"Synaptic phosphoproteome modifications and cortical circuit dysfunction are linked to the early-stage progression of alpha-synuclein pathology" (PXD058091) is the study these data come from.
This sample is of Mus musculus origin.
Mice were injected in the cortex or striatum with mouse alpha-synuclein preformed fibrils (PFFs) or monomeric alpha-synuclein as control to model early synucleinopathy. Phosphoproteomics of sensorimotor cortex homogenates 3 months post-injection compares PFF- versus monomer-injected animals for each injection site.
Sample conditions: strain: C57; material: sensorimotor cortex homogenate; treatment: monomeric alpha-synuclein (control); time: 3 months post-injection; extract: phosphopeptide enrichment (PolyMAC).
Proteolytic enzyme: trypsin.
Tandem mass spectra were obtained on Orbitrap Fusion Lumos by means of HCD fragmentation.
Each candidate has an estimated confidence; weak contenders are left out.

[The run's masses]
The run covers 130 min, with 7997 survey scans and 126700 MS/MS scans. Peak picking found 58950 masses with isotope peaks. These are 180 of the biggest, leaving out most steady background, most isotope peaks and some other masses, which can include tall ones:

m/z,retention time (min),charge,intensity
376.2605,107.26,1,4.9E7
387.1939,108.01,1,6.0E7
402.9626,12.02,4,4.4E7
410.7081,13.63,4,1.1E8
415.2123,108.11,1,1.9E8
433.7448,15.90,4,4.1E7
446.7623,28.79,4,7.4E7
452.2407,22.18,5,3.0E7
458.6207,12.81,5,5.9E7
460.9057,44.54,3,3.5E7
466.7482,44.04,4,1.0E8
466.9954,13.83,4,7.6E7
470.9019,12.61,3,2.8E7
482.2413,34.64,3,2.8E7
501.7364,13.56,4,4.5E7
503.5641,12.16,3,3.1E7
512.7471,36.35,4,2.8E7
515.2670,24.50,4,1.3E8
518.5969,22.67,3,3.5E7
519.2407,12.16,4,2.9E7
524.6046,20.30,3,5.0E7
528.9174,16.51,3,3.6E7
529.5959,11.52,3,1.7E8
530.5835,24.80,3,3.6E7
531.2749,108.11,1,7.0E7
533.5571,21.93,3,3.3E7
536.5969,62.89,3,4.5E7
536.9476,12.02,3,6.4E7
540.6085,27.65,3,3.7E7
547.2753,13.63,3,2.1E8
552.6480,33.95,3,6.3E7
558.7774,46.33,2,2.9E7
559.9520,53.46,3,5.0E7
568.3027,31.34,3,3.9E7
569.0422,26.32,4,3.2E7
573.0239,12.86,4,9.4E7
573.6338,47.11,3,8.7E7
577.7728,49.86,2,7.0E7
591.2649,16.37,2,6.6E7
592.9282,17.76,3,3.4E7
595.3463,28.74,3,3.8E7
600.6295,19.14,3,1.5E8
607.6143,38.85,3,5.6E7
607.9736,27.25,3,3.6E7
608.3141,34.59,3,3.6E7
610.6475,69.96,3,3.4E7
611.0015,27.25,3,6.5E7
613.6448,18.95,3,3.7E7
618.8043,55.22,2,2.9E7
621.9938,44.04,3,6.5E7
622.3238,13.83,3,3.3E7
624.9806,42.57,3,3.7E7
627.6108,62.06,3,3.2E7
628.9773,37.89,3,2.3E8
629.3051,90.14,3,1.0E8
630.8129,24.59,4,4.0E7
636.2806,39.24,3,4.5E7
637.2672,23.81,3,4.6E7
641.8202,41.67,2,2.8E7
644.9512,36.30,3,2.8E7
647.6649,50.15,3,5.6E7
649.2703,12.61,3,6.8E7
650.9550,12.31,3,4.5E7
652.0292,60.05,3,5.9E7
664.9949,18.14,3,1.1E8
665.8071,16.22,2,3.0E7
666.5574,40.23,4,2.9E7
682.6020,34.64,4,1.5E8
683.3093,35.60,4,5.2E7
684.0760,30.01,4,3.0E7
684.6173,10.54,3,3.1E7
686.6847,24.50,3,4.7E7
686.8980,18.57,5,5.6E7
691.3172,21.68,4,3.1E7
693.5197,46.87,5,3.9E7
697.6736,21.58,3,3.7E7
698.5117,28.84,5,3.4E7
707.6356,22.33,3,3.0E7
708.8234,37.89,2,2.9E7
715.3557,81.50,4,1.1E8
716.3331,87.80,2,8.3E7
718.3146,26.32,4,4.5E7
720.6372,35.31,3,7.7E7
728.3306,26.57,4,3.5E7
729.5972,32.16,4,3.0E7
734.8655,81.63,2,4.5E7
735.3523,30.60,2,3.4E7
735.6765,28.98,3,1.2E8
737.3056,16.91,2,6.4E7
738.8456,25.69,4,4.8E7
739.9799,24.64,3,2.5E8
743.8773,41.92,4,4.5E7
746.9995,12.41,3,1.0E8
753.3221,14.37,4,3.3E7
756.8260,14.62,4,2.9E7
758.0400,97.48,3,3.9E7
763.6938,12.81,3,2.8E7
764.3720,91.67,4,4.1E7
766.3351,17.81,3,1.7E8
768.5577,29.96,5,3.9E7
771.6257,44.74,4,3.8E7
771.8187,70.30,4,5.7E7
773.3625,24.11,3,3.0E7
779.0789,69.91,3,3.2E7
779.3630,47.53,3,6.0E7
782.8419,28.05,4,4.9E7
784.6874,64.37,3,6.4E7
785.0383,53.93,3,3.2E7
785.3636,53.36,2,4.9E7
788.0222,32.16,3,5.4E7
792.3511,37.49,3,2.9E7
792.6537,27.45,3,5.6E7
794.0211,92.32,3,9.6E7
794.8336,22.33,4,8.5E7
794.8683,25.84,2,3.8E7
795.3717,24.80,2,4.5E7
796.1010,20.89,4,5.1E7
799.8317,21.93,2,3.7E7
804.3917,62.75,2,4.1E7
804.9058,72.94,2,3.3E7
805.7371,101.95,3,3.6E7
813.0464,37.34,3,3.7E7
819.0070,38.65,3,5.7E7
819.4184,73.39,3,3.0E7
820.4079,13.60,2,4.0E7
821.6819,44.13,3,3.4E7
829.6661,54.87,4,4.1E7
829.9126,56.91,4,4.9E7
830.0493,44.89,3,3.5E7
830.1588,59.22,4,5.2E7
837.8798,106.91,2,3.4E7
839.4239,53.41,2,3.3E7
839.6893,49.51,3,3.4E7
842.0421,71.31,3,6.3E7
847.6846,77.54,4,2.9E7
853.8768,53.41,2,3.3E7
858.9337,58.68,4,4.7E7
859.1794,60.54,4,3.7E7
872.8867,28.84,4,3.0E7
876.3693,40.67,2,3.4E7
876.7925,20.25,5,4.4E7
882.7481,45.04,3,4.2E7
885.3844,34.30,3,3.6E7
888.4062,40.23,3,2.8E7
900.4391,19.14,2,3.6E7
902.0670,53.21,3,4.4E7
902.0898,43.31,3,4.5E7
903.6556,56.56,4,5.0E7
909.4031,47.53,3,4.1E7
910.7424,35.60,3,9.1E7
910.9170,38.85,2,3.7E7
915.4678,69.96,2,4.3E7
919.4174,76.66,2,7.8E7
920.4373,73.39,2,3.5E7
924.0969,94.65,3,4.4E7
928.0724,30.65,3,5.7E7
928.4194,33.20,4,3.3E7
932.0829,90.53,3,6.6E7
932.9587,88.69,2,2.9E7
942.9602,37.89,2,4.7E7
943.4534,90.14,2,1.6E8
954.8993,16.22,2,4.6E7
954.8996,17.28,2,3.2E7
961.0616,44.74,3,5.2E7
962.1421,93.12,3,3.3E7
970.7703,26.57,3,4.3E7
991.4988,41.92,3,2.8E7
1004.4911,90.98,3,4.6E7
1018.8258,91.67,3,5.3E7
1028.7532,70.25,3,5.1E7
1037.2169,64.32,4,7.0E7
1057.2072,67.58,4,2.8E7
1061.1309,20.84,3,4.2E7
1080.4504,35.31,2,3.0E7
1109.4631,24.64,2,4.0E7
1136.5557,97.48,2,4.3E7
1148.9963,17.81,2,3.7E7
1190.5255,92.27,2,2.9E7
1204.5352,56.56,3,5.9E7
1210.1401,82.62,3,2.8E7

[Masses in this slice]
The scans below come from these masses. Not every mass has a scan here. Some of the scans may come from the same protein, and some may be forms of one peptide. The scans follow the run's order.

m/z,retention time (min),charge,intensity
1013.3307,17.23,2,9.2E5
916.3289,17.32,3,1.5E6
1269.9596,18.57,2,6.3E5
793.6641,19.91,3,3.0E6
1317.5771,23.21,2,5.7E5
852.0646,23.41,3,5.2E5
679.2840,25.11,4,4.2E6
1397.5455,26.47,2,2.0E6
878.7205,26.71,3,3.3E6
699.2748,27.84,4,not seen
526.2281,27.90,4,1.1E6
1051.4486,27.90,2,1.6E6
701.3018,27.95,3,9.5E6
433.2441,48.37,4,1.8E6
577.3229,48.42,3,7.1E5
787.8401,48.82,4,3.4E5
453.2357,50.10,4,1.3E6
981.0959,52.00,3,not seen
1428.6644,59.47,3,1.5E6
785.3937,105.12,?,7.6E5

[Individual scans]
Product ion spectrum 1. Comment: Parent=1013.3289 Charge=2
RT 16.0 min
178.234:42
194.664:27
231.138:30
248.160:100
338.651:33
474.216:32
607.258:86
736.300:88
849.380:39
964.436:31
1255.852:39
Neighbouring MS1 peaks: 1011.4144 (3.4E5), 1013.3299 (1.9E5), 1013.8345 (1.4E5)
Peptide: ES(ph)S(ph)ES(ph)TNTTIEDEDTK
Probability correct: 15%
Other candidates: ESS(ph)ES(ph)T(ph)NTTIEDEDTK 10%; ES(ph)S(ph)EST(ph)NTTIEDEDTK 10%; ES(ph)SES(ph)T(ph)NTTIEDEDTK 10%; anything else 55%
These differ only in where the modification sits.
Source protein: Calcium/calmodulin-dependent protein kinase type II subunit alpha (Camk2a, P11798), if the peptide is right
Peak identities (first sequence):
178.234:42 none
194.664:27 none
231.138:30 y2-NH3
248.160:100 y2
338.651:33 none
474.216:32 y4-H2O
607.258:86 y5
736.300:88 y6
849.380:39 y7
964.436:31 none
1255.852:39 none

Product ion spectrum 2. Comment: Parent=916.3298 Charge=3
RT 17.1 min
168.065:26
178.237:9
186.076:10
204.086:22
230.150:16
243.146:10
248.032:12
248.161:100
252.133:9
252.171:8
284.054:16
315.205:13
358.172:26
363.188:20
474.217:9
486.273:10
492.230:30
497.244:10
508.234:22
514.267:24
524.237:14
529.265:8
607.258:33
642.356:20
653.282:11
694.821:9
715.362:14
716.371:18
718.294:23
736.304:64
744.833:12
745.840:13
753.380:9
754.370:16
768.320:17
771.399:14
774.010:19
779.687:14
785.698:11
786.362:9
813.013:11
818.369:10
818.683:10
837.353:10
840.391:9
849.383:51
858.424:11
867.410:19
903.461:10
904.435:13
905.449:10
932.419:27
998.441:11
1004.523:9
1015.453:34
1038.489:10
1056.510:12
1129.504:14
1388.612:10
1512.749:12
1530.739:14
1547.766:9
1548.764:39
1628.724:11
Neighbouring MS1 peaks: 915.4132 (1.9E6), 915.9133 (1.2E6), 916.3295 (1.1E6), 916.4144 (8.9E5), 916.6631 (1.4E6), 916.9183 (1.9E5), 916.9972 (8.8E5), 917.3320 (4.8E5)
Peptide: KNDGVKESS(ph)ES(ph)T(ph)NTT(ph)IEDEDTK
Probability correct: 35%
Other candidates: KNDGVKESS(ph)ES(ph)T(ph)NT(ph)TIEDEDTK 15%; KNDGVKESS(ph)ES(ph)TNT(ph)T(ph)IEDEDTK 10%; KNDGVKES(ph)SES(ph)T(ph)NTT(ph)IEDEDTK 10%; anything else 30%
These differ only in where the modification sits.
Source protein: Calcium/calmodulin-dependent protein kinase type II subunit alpha (Camk2a, P11798), if the peptide is right
Peak identities (first sequence):
168.065:26 none
178.237:9 none
186.076:10 none
204.086:22 none
230.150:16 y2-H2O
243.146:10 b2
248.032:12 none
248.161:100 y2
252.133:9 none
252.171:8 none
284.054:16 none
315.205:13 none
358.172:26 b3
363.188:20 y3
474.217:9 y4-H2O
486.273:10 none
492.230:30 y4
497.244:10 none
508.234:22 none
514.267:24 b5
524.237:14 none
529.265:8 none
607.258:33 y5
642.356:20 b6
653.282:11 none
694.821:9 none
715.362:14 none
716.371:18 none
718.294:23 y6-H2O
736.304:64 y6
744.833:12 none
745.840:13 none
753.380:9 none
754.370:16 b7-NH3
768.320:17 none
771.399:14 b7
774.010:19 none
779.687:14 none
785.698:11 none
786.362:9 none
813.013:11 none
818.369:10 none
818.683:10 none
837.353:10 none
840.391:9 none
849.383:51 y7
858.424:11 b8
867.410:19 none
903.461:10 none
904.435:13 none
905.449:10 none
932.419:27 y8-H3PO4
998.441:11 none
1004.523:9 none
1015.453:34 none
1038.489:10 none
1056.510:12 none
1129.504:14 none
1388.612:10 none
1512.749:12 none
1530.739:14 none
1547.766:9 none
1548.764:39 none
1628.724:11 none

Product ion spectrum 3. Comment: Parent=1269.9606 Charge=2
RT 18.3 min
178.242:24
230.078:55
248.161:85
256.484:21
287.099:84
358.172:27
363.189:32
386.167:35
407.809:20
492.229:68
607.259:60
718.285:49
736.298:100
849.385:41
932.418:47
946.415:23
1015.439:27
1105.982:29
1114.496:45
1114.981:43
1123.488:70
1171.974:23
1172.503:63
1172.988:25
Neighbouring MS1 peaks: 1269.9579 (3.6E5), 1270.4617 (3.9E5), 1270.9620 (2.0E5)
Peptide: NDGVKESSES(ph)T(ph)NTT(ph)IEDEDTK
Probability correct: 50%
Other candidates: NDGVKESSES(ph)T(ph)NT(ph)TIEDEDTK 20%; NDGVKESSES(ph)TNT(ph)T(ph)IEDEDTK 10%; anything else 20%
These differ only in where the modification sits.
Source protein: Calcium/calmodulin-dependent protein kinase type II subunit alpha (Camk2a, P11798)
Peak identities (first sequence):
178.242:24 none
230.078:55 b2
248.161:85 y2
256.484:21 none
287.099:84 b3
358.172:27 a4
363.189:32 y3
386.167:35 b4
407.809:20 none
492.229:68 y4
607.259:60 y5
718.285:49 y6-H2O
736.298:100 y6
849.385:41 y7
932.418:47 y8-H3PO4
946.415:23 b9
1015.439:27 b10-H3PO4
1105.982:29 none
1114.496:45 none
1114.981:43 none
1123.488:70 none
1171.974:23 none
1172.503:63 none
1172.988:25 none

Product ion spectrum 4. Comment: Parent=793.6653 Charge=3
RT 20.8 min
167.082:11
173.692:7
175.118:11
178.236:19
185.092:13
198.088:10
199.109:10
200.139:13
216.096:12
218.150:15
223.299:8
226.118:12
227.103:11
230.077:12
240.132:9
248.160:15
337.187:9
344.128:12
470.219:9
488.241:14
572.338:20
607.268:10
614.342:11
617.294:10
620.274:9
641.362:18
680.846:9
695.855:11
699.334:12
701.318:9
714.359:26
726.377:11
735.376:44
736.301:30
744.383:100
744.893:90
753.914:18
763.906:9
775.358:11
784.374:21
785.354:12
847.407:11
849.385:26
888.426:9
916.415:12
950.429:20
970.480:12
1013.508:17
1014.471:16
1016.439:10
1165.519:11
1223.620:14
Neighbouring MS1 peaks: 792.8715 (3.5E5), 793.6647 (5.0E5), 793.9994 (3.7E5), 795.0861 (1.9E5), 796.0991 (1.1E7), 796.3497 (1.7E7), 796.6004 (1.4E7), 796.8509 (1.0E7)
Peptide: NDGVKESS(ph)ESTNTTIEDEDTK
Probability correct: 30%
Other candidates: NDGVKES(ph)SESTNTTIEDEDTK 30%; NDGVKESSES(ph)TNTTIEDEDTK 20%; NDGVKESSEST(ph)NTTIEDEDTK 10%
These differ only in where the modification sits.
Source protein: Calcium/calmodulin-dependent protein kinase type II subunit alpha (Camk2a, P11798)
Peak identities (first sequence):
167.082:11 none
173.692:7 none
175.118:11 none
178.236:19 none
185.092:13 none
198.088:10 none
199.109:10 none
200.139:13 none
216.096:12 none
218.150:15 none
223.299:8 none
226.118:12 none
227.103:11 none
230.077:12 b2
240.132:9 none
248.160:15 y2
337.187:9 none
344.128:12 none
470.219:9 none
488.241:14 none
572.338:20 none
607.268:10 none
614.342:11 none
617.294:10 none
620.274:9 none
641.362:18 none
680.846:9 none
695.855:11 none
699.334:12 none
701.318:9 none
714.359:26 none
726.377:11 none
735.376:44 none
736.301:30 y6
744.383:100 none
744.893:90 none
753.914:18 none
763.906:9 none
775.358:11 none
784.374:21 none
785.354:12 none
847.407:11 none
849.385:26 y7
888.426:9 none
916.415:12 none
950.429:20 y8
970.480:12 none
1013.508:17 none
1014.471:16 none
1016.439:10 none
1165.519:11 y10
1223.620:14 none

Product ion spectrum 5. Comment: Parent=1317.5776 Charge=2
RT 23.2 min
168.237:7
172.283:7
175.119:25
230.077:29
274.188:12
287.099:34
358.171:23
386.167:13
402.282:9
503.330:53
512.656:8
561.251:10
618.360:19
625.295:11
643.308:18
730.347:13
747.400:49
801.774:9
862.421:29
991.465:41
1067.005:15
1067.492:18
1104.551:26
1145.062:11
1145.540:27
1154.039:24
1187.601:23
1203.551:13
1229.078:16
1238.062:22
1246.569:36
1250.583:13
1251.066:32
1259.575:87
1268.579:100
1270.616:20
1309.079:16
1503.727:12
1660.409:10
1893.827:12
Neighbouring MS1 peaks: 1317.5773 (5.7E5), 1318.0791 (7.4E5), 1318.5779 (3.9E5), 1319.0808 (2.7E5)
Peptide: NDGVKESSESTNTT(ph)IEDEDTKVR
Probability correct: 30%
Other candidates: NDGVKESSESTNT(ph)TIEDEDTKVR 25%; NDGVKESSEST(ph)NTTIEDEDTKVR 20%; NDGVKESS(ph)ESTNTTIEDEDTKVR 10%; anything else 15%
These differ only in where the modification sits.
Source protein: Calcium/calmodulin-dependent protein kinase type II subunit alpha (Camk2a, P11798)
Peak identities (first sequence):
168.237:7 none
172.283:7 none
175.119:25 y1
230.077:29 b2
274.188:12 y2
287.099:34 b3
358.171:23 a4
386.167:13 b4
402.282:9 y3
503.330:53 y4
512.656:8 none
561.251:10 none
618.360:19 y5
625.295:11 b6-H2O
643.308:18 b6
730.347:13 b7
747.400:49 y6
801.774:9 none
862.421:29 y7
991.465:41 y8
1067.005:15 none
1067.492:18 none
1104.551:26 y9
1145.062:11 none
1145.540:27 none
1154.039:24 y21-H3PO4++
1187.601:23 y10-H3PO4
1203.551:13 none
1229.078:16 none
1238.062:22 none
1246.569:36 none
1250.583:13 none
1251.066:32 none
1259.575:87 none
1268.579:100 precursor-H3PO4++
1270.616:20 none
1309.079:16 precursor-NH3++
1503.727:12 y13-H3PO4
1660.409:10 none
1893.827:12 none

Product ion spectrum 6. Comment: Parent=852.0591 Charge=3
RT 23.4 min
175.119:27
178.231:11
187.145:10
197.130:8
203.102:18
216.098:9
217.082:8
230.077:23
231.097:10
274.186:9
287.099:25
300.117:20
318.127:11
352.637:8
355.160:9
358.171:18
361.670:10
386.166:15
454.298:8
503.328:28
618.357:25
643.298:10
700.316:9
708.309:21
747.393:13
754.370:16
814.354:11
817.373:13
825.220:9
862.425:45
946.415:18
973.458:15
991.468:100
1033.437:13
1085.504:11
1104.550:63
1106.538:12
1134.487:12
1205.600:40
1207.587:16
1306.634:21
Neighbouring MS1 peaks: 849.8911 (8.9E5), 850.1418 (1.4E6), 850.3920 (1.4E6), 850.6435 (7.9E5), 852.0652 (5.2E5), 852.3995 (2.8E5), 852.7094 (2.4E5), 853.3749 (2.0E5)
Peptide: NDGVKESSESTNTTIEDEDTKVR
Probability correct: 90%
Other candidates: none
Source protein: Calcium/calmodulin-dependent protein kinase type II subunit alpha (Camk2a, P11798)
Peak identities:
175.119:27 y1
178.231:11 none
187.145:10 none
197.130:8 none
203.102:18 int(TT)
216.098:9 int(TN)
217.082:8 int(ES)
230.077:23 b2
231.097:10 none
274.186:9 y2
287.099:25 b3
300.117:20 int(EST-H2O)
318.127:11 int(EST)
352.637:8 none
355.160:9 none
358.171:18 a4
361.670:10 none
386.166:15 b4
454.298:8 none
503.328:28 y4
618.357:25 y5
643.298:10 b6
700.316:9 none
708.309:21 none
747.393:13 y6
754.370:16 none
814.354:11 none
817.373:13 b8
825.220:9 none
862.425:45 y7
946.415:18 b9
973.458:15 y8-H2O
991.468:100 y8
1033.437:13 b10
1085.504:11 none
1104.550:63 y9
1106.538:12 none
1134.487:12 b11
1205.600:40 y10
1207.587:16 none
1306.634:21 y11

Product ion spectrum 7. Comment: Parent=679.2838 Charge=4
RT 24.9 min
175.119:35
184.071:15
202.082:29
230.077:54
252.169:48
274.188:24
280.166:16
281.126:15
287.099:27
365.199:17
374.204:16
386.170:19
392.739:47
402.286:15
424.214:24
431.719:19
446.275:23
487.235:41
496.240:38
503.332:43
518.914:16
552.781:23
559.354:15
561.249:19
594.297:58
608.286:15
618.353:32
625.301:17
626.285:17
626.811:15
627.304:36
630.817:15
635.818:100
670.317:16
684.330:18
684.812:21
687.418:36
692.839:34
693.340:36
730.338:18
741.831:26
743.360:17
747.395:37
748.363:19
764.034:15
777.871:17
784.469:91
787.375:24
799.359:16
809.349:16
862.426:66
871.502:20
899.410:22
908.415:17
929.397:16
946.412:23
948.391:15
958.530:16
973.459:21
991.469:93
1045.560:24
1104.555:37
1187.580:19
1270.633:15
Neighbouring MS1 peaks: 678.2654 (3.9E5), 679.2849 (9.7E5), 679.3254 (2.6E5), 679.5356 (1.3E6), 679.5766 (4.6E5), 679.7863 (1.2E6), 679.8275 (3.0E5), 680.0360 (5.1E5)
Peptide: NDGVKESSESTNT(ph)T(ph)IEDEDTKVR
Probability correct: 30%
Other candidates: NDGVKESSES(ph)T(ph)NTTIEDEDTKVR 20%; NDGVKESSES(ph)TNTT(ph)IEDEDTKVR 10%; NDGVKESSEST(ph)NTT(ph)IEDEDTKVR 10%; anything else 30%
These differ only in where the modification sits.
Source protein: Calcium/calmodulin-dependent protein kinase type II subunit alpha (Camk2a, P11798), if the peptide is right
Peak identities (first sequence):
175.119:35 y1
184.071:15 none
202.082:29 a2
230.077:54 b2
252.169:48 y4++
274.188:24 y2
280.166:16 none
281.126:15 none
287.099:27 b3
365.199:17 y6-H2O++
374.204:16 y6++
386.170:19 b4
392.739:47 none
402.286:15 y3
424.214:24 none
431.719:19 y7++
446.275:23 none
487.235:41 y8-H2O++
496.240:38 y8++
503.332:43 y4
518.914:16 none
552.781:23 y9++
559.354:15 none
561.249:19 none
594.297:58 y10-H3PO4++
608.286:15 none
618.353:32 y5
625.301:17 b6-H2O
626.285:17 b6-NH3
626.811:15 none
627.304:36 none
630.817:15 none
635.818:100 none
670.317:16 none
684.330:18 none
684.812:21 y11-H3PO4++
687.418:36 none
692.839:34 none
693.340:36 none
730.338:18 b7
741.831:26 y12-H3PO4++
743.360:17 none
747.395:37 y6
748.363:19 none
764.034:15 none
777.871:17 none
784.469:91 none
787.375:24 none
799.359:16 b8-H2O
809.349:16 none
862.426:66 y7
871.502:20 none
899.410:22 none
908.415:17 none
929.397:16 none
946.412:23 b9
948.391:15 none
958.530:16 none
973.459:21 y8-H2O
991.469:93 y8
1045.560:24 none
1104.555:37 y9
1187.580:19 none
1270.633:15 none

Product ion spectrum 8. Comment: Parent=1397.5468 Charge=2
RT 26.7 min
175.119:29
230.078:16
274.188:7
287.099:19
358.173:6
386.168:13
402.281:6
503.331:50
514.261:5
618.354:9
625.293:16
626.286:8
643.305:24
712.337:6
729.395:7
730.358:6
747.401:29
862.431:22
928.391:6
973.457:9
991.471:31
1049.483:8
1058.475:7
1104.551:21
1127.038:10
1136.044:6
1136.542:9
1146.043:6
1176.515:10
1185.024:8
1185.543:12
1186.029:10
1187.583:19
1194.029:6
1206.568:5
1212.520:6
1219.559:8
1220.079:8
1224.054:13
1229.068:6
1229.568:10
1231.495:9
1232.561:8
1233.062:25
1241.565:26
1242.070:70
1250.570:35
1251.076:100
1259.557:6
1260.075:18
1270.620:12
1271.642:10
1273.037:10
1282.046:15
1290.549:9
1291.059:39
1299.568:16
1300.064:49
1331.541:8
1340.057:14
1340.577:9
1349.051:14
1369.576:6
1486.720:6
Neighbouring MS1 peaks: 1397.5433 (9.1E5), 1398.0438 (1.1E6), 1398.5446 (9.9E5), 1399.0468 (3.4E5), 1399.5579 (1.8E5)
Peptide: NDGVKES(ph)SES(ph)TNTT(ph)IEDEDTKVR
Probability correct: 25%
Other candidates: NDGVKESS(ph)ES(ph)TNTT(ph)IEDEDTKVR 10%; NDGVKES(ph)SEST(ph)NTT(ph)IEDEDTKVR 10%; NDGVKESSES(ph)T(ph)NTT(ph)IEDEDTKVR 5%; anything else 50%
These differ only in where the modification sits.
Source protein: Calcium/calmodulin-dependent protein kinase type II subunit alpha (Camk2a, P11798), if the peptide is right
Peak identities (first sequence):
175.119:29 y1
230.078:16 b2
274.188:7 y2
287.099:19 b3
358.173:6 a4
386.168:13 b4
402.281:6 y3
503.331:50 y4
514.261:5 b5
618.354:9 y5
625.293:16 b6-H2O
626.286:8 b6-NH3
643.305:24 b6
712.337:6 b7-H3PO4
729.395:7 y6-H2O
730.358:6 none
747.401:29 y6
862.431:22 y7
928.391:6 b9-H3PO4
973.457:9 y8-H2O
991.471:31 y8
1049.483:8 none
1058.475:7 none
1104.551:21 y9
1127.038:10 none
1136.044:6 none
1136.542:9 none
1146.043:6 none
1176.515:10 none
1185.024:8 none
1185.543:12 none
1186.029:10 none
1187.583:19 y10-H3PO4
1194.029:6 none
1206.568:5 none
1212.520:6 none
1219.559:8 none
1220.079:8 none
1224.054:13 none
1229.068:6 none
1229.568:10 none
1231.495:9 none
1232.561:8 none
1233.062:25 none
1241.565:26 none
1242.070:70 none
1250.570:35 none
1251.076:100 none
1259.557:6 none
1260.075:18 none
1270.620:12 none
1271.642:10 none
1273.037:10 none
1282.046:15 none
1290.549:9 none
1291.059:39 none
1299.568:16 none
1300.064:49 none
1331.541:8 none
1340.057:14 none
1340.577:9 none
1349.051:14 none
1369.576:6 y11-NH3
1486.720:6 none

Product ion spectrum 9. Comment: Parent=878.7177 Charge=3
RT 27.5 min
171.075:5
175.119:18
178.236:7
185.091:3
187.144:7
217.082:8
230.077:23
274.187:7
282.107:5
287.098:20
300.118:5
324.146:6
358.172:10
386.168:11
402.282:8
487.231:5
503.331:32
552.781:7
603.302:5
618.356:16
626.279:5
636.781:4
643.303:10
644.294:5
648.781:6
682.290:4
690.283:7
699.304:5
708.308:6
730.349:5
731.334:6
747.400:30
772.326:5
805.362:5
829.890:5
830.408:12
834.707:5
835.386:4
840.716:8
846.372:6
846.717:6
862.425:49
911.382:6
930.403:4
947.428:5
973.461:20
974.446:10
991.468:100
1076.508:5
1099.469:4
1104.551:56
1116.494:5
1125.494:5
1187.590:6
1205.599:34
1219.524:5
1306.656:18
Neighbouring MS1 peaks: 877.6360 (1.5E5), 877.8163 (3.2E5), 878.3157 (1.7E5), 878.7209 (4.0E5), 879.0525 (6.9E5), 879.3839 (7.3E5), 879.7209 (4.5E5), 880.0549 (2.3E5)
Peptide: NDGVKESSES(ph)TNTTIEDEDTKVR
Probability correct: 35%
Other candidates: NDGVKESS(ph)ESTNTTIEDEDTKVR 30%; NDGVKES(ph)SESTNTTIEDEDTKVR 15%; NDGVKESSEST(ph)NTTIEDEDTKVR 10%
These differ only in where the modification sits.
Source protein: Calcium/calmodulin-dependent protein kinase type II subunit alpha (Camk2a, P11798)
Peak identities (first sequence):
171.075:5 none
175.119:18 y1
178.236:7 none
185.091:3 none
187.144:7 none
217.082:8 int(ES)
230.077:23 b2
274.187:7 y2
282.107:5 none
287.098:20 b3
300.118:5 none
324.146:6 none
358.172:10 a4
386.168:11 b4
402.282:8 y3
487.231:5 y8-H2O++
503.331:32 y4
552.781:7 y9++
603.302:5 y10++
618.356:16 y5
626.279:5 b6-NH3
636.781:4 none
643.303:10 b6
644.294:5 none
648.781:6 none
682.290:4 none
690.283:7 none
699.304:5 none
708.308:6 none
730.349:5 none
731.334:6 none
747.400:30 y6
772.326:5 none
805.362:5 none
829.890:5 none
830.408:12 none
834.707:5 none
835.386:4 none
840.716:8 none
846.372:6 none
846.717:6 none
862.425:49 y7
911.382:6 none
930.403:4 none
947.428:5 y17-H3PO4++
973.461:20 y8-H2O
974.446:10 y8-NH3
991.468:100 y8
1076.508:5 none
1099.469:4 none
1104.551:56 y9
1116.494:5 none
1125.494:5 none
1187.590:6 y10-H2O
1205.599:34 y10
1219.524:5 none
1306.656:18 y11

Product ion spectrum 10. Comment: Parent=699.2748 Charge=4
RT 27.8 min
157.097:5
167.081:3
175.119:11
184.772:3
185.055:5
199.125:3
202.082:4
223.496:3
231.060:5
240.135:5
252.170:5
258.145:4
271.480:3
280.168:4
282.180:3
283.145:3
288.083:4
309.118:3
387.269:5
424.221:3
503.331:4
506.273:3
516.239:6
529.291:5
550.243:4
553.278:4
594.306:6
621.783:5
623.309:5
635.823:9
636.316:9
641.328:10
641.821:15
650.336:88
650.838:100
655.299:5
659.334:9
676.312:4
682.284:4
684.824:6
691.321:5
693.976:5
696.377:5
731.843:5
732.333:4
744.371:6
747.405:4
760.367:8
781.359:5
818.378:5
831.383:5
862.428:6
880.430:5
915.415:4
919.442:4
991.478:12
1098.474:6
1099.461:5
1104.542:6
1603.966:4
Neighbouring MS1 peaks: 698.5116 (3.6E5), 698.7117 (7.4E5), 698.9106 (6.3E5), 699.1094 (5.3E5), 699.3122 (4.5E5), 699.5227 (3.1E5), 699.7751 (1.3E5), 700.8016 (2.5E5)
Peptide: NDGVKES(ph)SES(ph)TNTT(ph)IEDEDTKVR
Probability correct: 10%
Other candidates: NDGVKESS(ph)ES(ph)TNTT(ph)IEDEDTKVR 10%; NDGVKES(ph)S(ph)ESTNTT(ph)IEDEDTKVR 10%; NDGVKES(ph)S(ph)ES(ph)TNTTIEDEDTKVR 5%; anything else 65%
These differ only in where the modification sits.
Source protein: Calcium/calmodulin-dependent protein kinase type II subunit alpha (Camk2a, P11798), if the peptide is right
Peak identities (first sequence):
157.097:5 none
167.081:3 none
175.119:11 y1
184.772:3 none
185.055:5 none
199.125:3 none
202.082:4 a2
223.496:3 none
231.060:5 none
240.135:5 none
252.170:5 y4++
258.145:4 none
271.480:3 none
280.168:4 none
282.180:3 none
283.145:3 none
288.083:4 none
309.118:3 none
387.269:5 none
424.221:3 none
503.331:4 y4
506.273:3 none
516.239:6 none
529.291:5 none
550.243:4 none
553.278:4 none
594.306:6 y10-H3PO4++
621.783:5 none
623.309:5 none
635.823:9 none
636.316:9 none
641.328:10 none
641.821:15 none
650.336:88 none
650.838:100 none
655.299:5 none
659.334:9 none
676.312:4 none
682.284:4 none
684.824:6 none
691.321:5 none
693.976:5 none
696.377:5 none
731.843:5 none
732.333:4 none
744.371:6 none
747.405:4 y6
760.367:8 none
781.359:5 none
818.378:5 none
831.383:5 none
862.428:6 y7
880.430:5 none
915.415:4 none
919.442:4 none
991.478:12 y8
1098.474:6 none
1099.461:5 none
1104.542:6 y9
1603.966:4 none

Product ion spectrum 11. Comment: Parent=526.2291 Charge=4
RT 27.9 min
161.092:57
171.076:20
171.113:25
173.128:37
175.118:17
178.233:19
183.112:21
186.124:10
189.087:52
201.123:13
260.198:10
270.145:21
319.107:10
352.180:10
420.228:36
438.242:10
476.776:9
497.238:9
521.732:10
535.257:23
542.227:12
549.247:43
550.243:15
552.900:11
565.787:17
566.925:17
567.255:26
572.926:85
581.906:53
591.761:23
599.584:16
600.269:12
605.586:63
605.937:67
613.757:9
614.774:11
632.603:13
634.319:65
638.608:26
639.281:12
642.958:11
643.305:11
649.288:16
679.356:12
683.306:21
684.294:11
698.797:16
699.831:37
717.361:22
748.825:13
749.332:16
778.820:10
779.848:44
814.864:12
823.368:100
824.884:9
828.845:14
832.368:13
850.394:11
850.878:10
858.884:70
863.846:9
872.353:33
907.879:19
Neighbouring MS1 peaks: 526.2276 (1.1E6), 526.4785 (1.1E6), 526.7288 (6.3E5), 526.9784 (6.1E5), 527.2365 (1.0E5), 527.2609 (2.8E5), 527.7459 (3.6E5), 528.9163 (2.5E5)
Peptide: STVASC(cam)MHRQET(ph)VDC(cam)LK
Probability correct: 99%
Other candidates: none
Source protein: Calcium/calmodulin-dependent protein kinase type II subunit alpha (Camk2a, P11798)
Peak identities:
161.092:57 a2
171.076:20 b2-H2O
171.113:25 int(VA)
173.128:37 int(TV-CO)
175.118:17 none
178.233:19 none
183.112:21 int(TV-H2O)
186.124:10 none
189.087:52 b2
201.123:13 int(TV)
260.198:10 y2
270.145:21 b3-H2O
319.107:10 int(ASC(cam))
352.180:10 none
420.228:36 y3
438.242:10 none
476.776:9 none
497.238:9 none
521.732:10 precursor-H2O++++
535.257:23 y4
542.227:12 none
549.247:43 none
550.243:15 none
552.900:11 y12+++
565.787:17 y9-H3PO4++
566.925:17 none
567.255:26 none
572.926:85 none
581.906:53 y13+++
591.761:23 none
599.584:16 none
600.269:12 none
605.586:63 y14+++
605.937:67 none
613.757:9 none
614.774:11 y9++
632.603:13 none
634.319:65 y5
638.608:26 y15+++
639.281:12 none
642.958:11 none
643.305:11 none
649.288:16 none
679.356:12 none
683.306:21 y10++
684.294:11 none
698.797:16 none
699.831:37 y11-H3PO4++
717.361:22 y6-H3PO4
748.825:13 y11++
749.332:16 y11++ isotope
778.820:10 none
779.848:44 y12-H3PO4++
814.864:12 none
823.368:100 y13-H3PO4++
824.884:9 none
828.845:14 y12++
832.368:13 none
850.394:11 none
850.878:10 none
858.884:70 y14-H3PO4++
863.846:9 y13-NH3++
872.353:33 y13++
907.879:19 y14++

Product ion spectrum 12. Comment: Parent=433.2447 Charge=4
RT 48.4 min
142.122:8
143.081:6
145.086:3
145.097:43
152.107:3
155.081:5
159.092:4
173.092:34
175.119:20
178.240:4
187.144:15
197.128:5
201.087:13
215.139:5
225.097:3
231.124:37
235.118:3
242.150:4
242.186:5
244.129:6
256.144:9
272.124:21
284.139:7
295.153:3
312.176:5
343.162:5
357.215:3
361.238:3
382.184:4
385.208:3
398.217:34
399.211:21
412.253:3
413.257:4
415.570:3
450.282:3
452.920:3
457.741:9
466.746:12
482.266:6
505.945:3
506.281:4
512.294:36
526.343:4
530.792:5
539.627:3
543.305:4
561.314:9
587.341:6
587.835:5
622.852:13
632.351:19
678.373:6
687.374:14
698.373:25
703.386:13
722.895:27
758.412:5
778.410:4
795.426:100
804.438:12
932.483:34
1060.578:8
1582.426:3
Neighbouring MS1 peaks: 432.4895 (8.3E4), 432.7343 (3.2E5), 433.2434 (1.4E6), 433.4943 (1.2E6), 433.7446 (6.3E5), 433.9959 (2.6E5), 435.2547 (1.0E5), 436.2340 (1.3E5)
Peptide: ITAAEALKHPWISHR
Probability correct: 99%
Other candidates: none
Source protein: Calcium/calmodulin-dependent protein kinase type II subunit alpha (Camk2a, P11798)
Peak identities:
142.122:8 none
143.081:6 int(AA)
145.086:3 none
145.097:43 int(TA-CO)
152.107:3 none
155.081:5 int(TA-H2O)
159.092:4 W immonium
173.092:34 int(TA)
175.119:20 y1
178.240:4 none
187.144:15 a2
197.128:5 b2-H2O
201.087:13 int(AE)
215.139:5 b2
225.097:3 int(SH)
231.124:37 none
235.118:3 int(HP)
242.150:4 none
242.186:5 int(LK)
244.129:6 int(TAA)
256.144:9 int(PW-CO)
272.124:21 int(AAE)
284.139:7 int(PW)
295.153:3 y2-NH3
312.176:5 y2
343.162:5 int(AAEA)
357.215:3 b4
361.238:3 none
382.184:4 y3-NH3
385.208:3 int(AEAL)
398.217:34 y6++
399.211:21 y3
412.253:3 none
413.257:4 none
415.570:3 y10+++
450.282:3 int(ALKH)
452.920:3 none
457.741:9 y7-H2O++
466.746:12 y7++
482.266:6 y12+++
505.945:3 y13+++
506.281:4 y13+++ isotope
512.294:36 y4
526.343:4 none
530.792:5 y8++
539.627:3 y14+++
543.305:4 none
561.314:9 none
587.341:6 y9++
587.835:5 none
622.852:13 y10++
632.351:19 none
678.373:6 y11-H2O++
687.374:14 y11++
698.373:25 y5
703.386:13 none
722.895:27 y12++
758.412:5 y13++
778.410:4 none
795.426:100 y6
804.438:12 none
932.483:34 y7
1060.578:8 y8
1582.426:3 none

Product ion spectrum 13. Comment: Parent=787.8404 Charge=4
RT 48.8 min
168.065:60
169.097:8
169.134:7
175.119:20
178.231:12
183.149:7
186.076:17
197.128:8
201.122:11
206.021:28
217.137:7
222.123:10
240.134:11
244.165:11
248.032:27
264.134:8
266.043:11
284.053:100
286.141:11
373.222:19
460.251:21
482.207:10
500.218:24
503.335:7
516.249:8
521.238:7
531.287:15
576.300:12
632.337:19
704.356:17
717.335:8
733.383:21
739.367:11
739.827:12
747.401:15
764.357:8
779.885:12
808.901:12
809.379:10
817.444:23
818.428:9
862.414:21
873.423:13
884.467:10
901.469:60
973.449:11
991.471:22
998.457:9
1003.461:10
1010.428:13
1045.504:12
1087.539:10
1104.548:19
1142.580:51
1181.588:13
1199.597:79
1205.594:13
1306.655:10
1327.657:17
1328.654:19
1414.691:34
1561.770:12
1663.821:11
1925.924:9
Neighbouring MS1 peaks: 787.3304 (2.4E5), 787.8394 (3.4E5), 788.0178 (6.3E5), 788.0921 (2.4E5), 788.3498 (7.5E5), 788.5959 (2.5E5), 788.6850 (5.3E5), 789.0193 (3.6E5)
Peptide: KSSSSVQLMES(ph)S(ph)ESTNTTIEDEDTKVR
Probability correct: 25%
Other candidates: KSSSSVQLMES(ph)SES(ph)TNTTIEDEDTKVR 20%; KSSSSVQLMESS(ph)ES(ph)TNTTIEDEDTKVR 20%; KSSSSVQLMES(ph)SEST(ph)NTTIEDEDTKVR 10%; anything else 25%
These differ only in where the modification sits.
Source protein: a variant or close relative of Calcium/calmodulin-dependent protein kinase type II subunit alpha (Camk2a, P11798), if the peptide is right
Peak identities (first sequence):
168.065:60 none
169.097:8 none
169.134:7 none
175.119:20 y1
178.231:12 none
183.149:7 none
186.076:17 none
197.128:8 none
201.122:11 none
206.021:28 none
217.137:7 none
222.123:10 none
240.134:11 none
244.165:11 none
248.032:27 none
264.134:8 none
266.043:11 none
284.053:100 none
286.141:11 b3-NH3
373.222:19 none
460.251:21 none
482.207:10 none
500.218:24 none
503.335:7 y4
516.249:8 none
521.238:7 none
531.287:15 none
576.300:12 b6
632.337:19 none
704.356:17 b7
717.335:8 none
733.383:21 none
739.367:11 none
739.827:12 none
747.401:15 y6
764.357:8 none
779.885:12 none
808.901:12 none
809.379:10 none
817.444:23 b8
818.428:9 none
862.414:21 y7
873.423:13 none
884.467:10 none
901.469:60 none
973.449:11 y8-H2O
991.471:22 y8
998.457:9 none
1003.461:10 none
1010.428:13 none
1045.504:12 none
1087.539:10 y9-NH3
1104.548:19 y9
1142.580:51 none
1181.588:13 none
1199.597:79 none
1205.594:13 y10
1306.655:10 y11
1327.657:17 none
1328.654:19 none
1414.691:34 none
1561.770:12 none
1663.821:11 none
1925.924:9 none

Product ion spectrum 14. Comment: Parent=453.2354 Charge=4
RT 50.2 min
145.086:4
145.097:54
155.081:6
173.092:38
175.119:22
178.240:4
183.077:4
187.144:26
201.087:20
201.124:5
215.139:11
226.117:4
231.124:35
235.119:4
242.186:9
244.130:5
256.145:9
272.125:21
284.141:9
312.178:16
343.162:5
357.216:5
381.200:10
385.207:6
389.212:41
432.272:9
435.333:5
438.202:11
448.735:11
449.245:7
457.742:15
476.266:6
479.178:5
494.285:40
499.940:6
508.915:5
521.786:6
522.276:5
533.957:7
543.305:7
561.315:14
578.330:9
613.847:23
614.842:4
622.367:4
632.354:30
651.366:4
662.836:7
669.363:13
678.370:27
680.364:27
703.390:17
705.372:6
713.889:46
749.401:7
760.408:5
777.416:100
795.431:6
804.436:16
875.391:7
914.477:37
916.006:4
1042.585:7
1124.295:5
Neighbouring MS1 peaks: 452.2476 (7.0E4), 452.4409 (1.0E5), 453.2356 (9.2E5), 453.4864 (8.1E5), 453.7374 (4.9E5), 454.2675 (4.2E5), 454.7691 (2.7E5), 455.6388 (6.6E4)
Compared with scan 12, the neutral mass is about 79.96 Da heavier. Recurring here: scan 12's b2, b4, y1 and y2. Shifted by that mass, divided by the ion's charge: that scan's y3 to 479.178, y6 to 875.391, y6++ to 438.202, y10++ to 662.836, y12+++ to 508.915.
Peptide: ITAAEALKHPWIS(ph)HR
Probability correct: 99%
Other candidates: none
Source protein: Calcium/calmodulin-dependent protein kinase type II subunit alpha (Camk2a, P11798)
Peak identities:
145.086:4 none
145.097:54 int(TA-CO)
155.081:6 int(TA-H2O)
173.092:38 int(TA)
175.119:22 y1
178.240:4 none
183.077:4 int(AE-H2O)
187.144:26 a2
201.087:20 int(AE)
201.124:5 none
215.139:11 b2
226.117:4 int(TAA-H2O)
231.124:35 none
235.119:4 int(HP)
242.186:9 int(LK)
244.130:5 int(TAA)
256.145:9 int(PW-CO)
272.125:21 int(AAE)
284.141:9 int(PW)
312.178:16 y2
343.162:5 int(AAEA)
357.216:5 b4
381.200:10 y3-H3PO4
385.207:6 int(AEAL)
389.212:41 y6-H3PO4++
432.272:9 none
435.333:5 none
438.202:11 y6++
448.735:11 precursor-H2O++++
449.245:7 none
457.742:15 y7-H3PO4++
476.266:6 none
479.178:5 y3
494.285:40 y4-H3PO4
499.940:6 none
508.915:5 y12+++
521.786:6 y8-H3PO4++
522.276:5 none
533.957:7 none
543.305:7 none
561.315:14 none
578.330:9 y9-H3PO4++
613.847:23 y10-H3PO4++
614.842:4 none
622.367:4 none
632.354:30 none
651.366:4 none
662.836:7 y10++
669.363:13 none
678.370:27 y11-H3PO4++
680.364:27 y5-H3PO4
703.390:17 none
705.372:6 none
713.889:46 y12-H3PO4++
749.401:7 y13-H3PO4++
760.408:5 none
777.416:100 y6-H3PO4
795.431:6 none
804.436:16 none
875.391:7 y6
914.477:37 y7-H3PO4
916.006:4 none
1042.585:7 none
1124.295:5 none

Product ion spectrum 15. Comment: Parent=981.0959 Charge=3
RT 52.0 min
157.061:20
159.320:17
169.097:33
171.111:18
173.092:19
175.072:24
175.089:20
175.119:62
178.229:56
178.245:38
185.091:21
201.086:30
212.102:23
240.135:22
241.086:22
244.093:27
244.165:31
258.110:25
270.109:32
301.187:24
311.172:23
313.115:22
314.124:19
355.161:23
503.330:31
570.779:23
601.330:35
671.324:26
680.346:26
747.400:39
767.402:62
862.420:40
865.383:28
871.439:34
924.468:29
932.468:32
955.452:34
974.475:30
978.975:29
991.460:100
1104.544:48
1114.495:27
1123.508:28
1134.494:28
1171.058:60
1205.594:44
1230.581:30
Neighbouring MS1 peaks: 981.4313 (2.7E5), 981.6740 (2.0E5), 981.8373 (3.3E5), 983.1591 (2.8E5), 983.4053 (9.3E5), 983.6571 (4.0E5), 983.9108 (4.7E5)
Peptide: SSS(ph)SVQLMESSESTNTTIEDEDTKVR via the M+1 peak
Probability correct: 20%
Other candidates: SSSS(ph)VQLMESSESTNTTIEDEDTKVR via the M+1 peak 20%; SSSSVQLMESSES(ph)TNTTIEDEDTKVR via the M+1 peak 10%; SSSSVQLMESS(ph)ESTNTTIEDEDTKVR via the M+1 peak 10%; anything else 40%
These differ only in where the modification sits.
Source protein: a variant or close relative of Calcium/calmodulin-dependent protein kinase type II subunit alpha (Camk2a, P11798), if the peptide is right
Peak identities (first sequence):
157.061:20 b2-H2O
159.320:17 none
169.097:33 none
171.111:18 none
173.092:19 none
175.072:24 b2
175.089:20 none
175.119:62 y1
178.229:56 none
178.245:38 none
185.091:21 none
201.086:30 none
212.102:23 none
240.135:22 none
241.086:22 none
244.093:27 b3-H3PO4
244.165:31 none
258.110:25 none
270.109:32 none
301.187:24 none
311.172:23 none
313.115:22 none
314.124:19 none
355.161:23 none
503.330:31 y4
570.779:23 none
601.330:35 y5-NH3
671.324:26 b7-H3PO4
680.346:26 none
747.400:39 y6
767.402:62 none
862.420:40 y7
865.383:28 none
871.439:34 none
924.468:29 none
932.468:32 none
955.452:34 none
974.475:30 none
978.975:29 none
991.460:100 y8
1104.544:48 y9
1114.495:27 none
1123.508:28 none
1134.494:28 y20-NH3++
1171.058:60 none
1205.594:44 y10
1230.581:30 none

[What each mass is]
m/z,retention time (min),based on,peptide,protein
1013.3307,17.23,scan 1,ES(ph)S(ph)ES(ph)TNTTIEDEDTK (only a guess),"Camk2a, if the peptide is right"
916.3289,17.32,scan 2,KNDGVKESS(ph)ES(ph)T(ph)NTT(ph)IEDEDTK (only a guess),"Camk2a, if the peptide is right"
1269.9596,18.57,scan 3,NDGVKESSES(ph)T(ph)NTT(ph)IEDEDTK (site uncertain),Camk2a
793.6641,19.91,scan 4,NDGVKESS(ph)ESTNTTIEDEDTK (site uncertain),Camk2a
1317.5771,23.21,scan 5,NDGVKESSESTNTT(ph)IEDEDTKVR (site uncertain),Camk2a
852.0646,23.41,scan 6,NDGVKESSESTNTTIEDEDTKVR,Camk2a
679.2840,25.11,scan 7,NDGVKESSESTNT(ph)T(ph)IEDEDTKVR (only a guess),"Camk2a, if the peptide is right"
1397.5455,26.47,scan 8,NDGVKES(ph)SES(ph)TNTT(ph)IEDEDTKVR (only a guess),"Camk2a, if the peptide is right"
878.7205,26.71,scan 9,NDGVKESSES(ph)TNTTIEDEDTKVR (site uncertain),Camk2a
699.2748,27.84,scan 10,NDGVKES(ph)SES(ph)TNTT(ph)IEDEDTKVR (only a guess),"Camk2a, if the peptide is right"
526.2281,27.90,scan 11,STVASC(cam)MHRQET(ph)VDC(cam)LK,Camk2a
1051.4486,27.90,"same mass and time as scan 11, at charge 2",STVASC(cam)MHRQET(ph)VDC(cam)LK,Camk2a
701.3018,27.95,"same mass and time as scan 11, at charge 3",STVASC(cam)MHRQET(ph)VDC(cam)LK,Camk2a
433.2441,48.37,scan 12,ITAAEALKHPWISHR,Camk2a
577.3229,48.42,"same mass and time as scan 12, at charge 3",ITAAEALKHPWISHR,Camk2a
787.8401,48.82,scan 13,KSSSSVQLMES(ph)S(ph)ESTNTTIEDEDTKVR (only a guess),"a variant or close relative of Camk2a, if the peptide is right"
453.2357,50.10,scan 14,ITAAEALKHPWIS(ph)HR,Camk2a
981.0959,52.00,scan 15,SSS(ph)SVQLMESSESTNTTIEDEDTKVR via the M+1 peak (only a guess),"a variant or close relative of Camk2a, if the peptide is right"
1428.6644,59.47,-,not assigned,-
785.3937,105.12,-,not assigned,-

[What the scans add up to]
- Scans 3, 4, 5, 6, 9, 11, 12 and 14: 4 peptides of Calcium/calmodulin-dependent protein kinase type II subunit alpha (Camk2a, P11798). These scans cover residues 260-291 and 324-346 of its 478 residues. Scans 1, 2, 7, 8, 10, 13 and 15 may belong here too.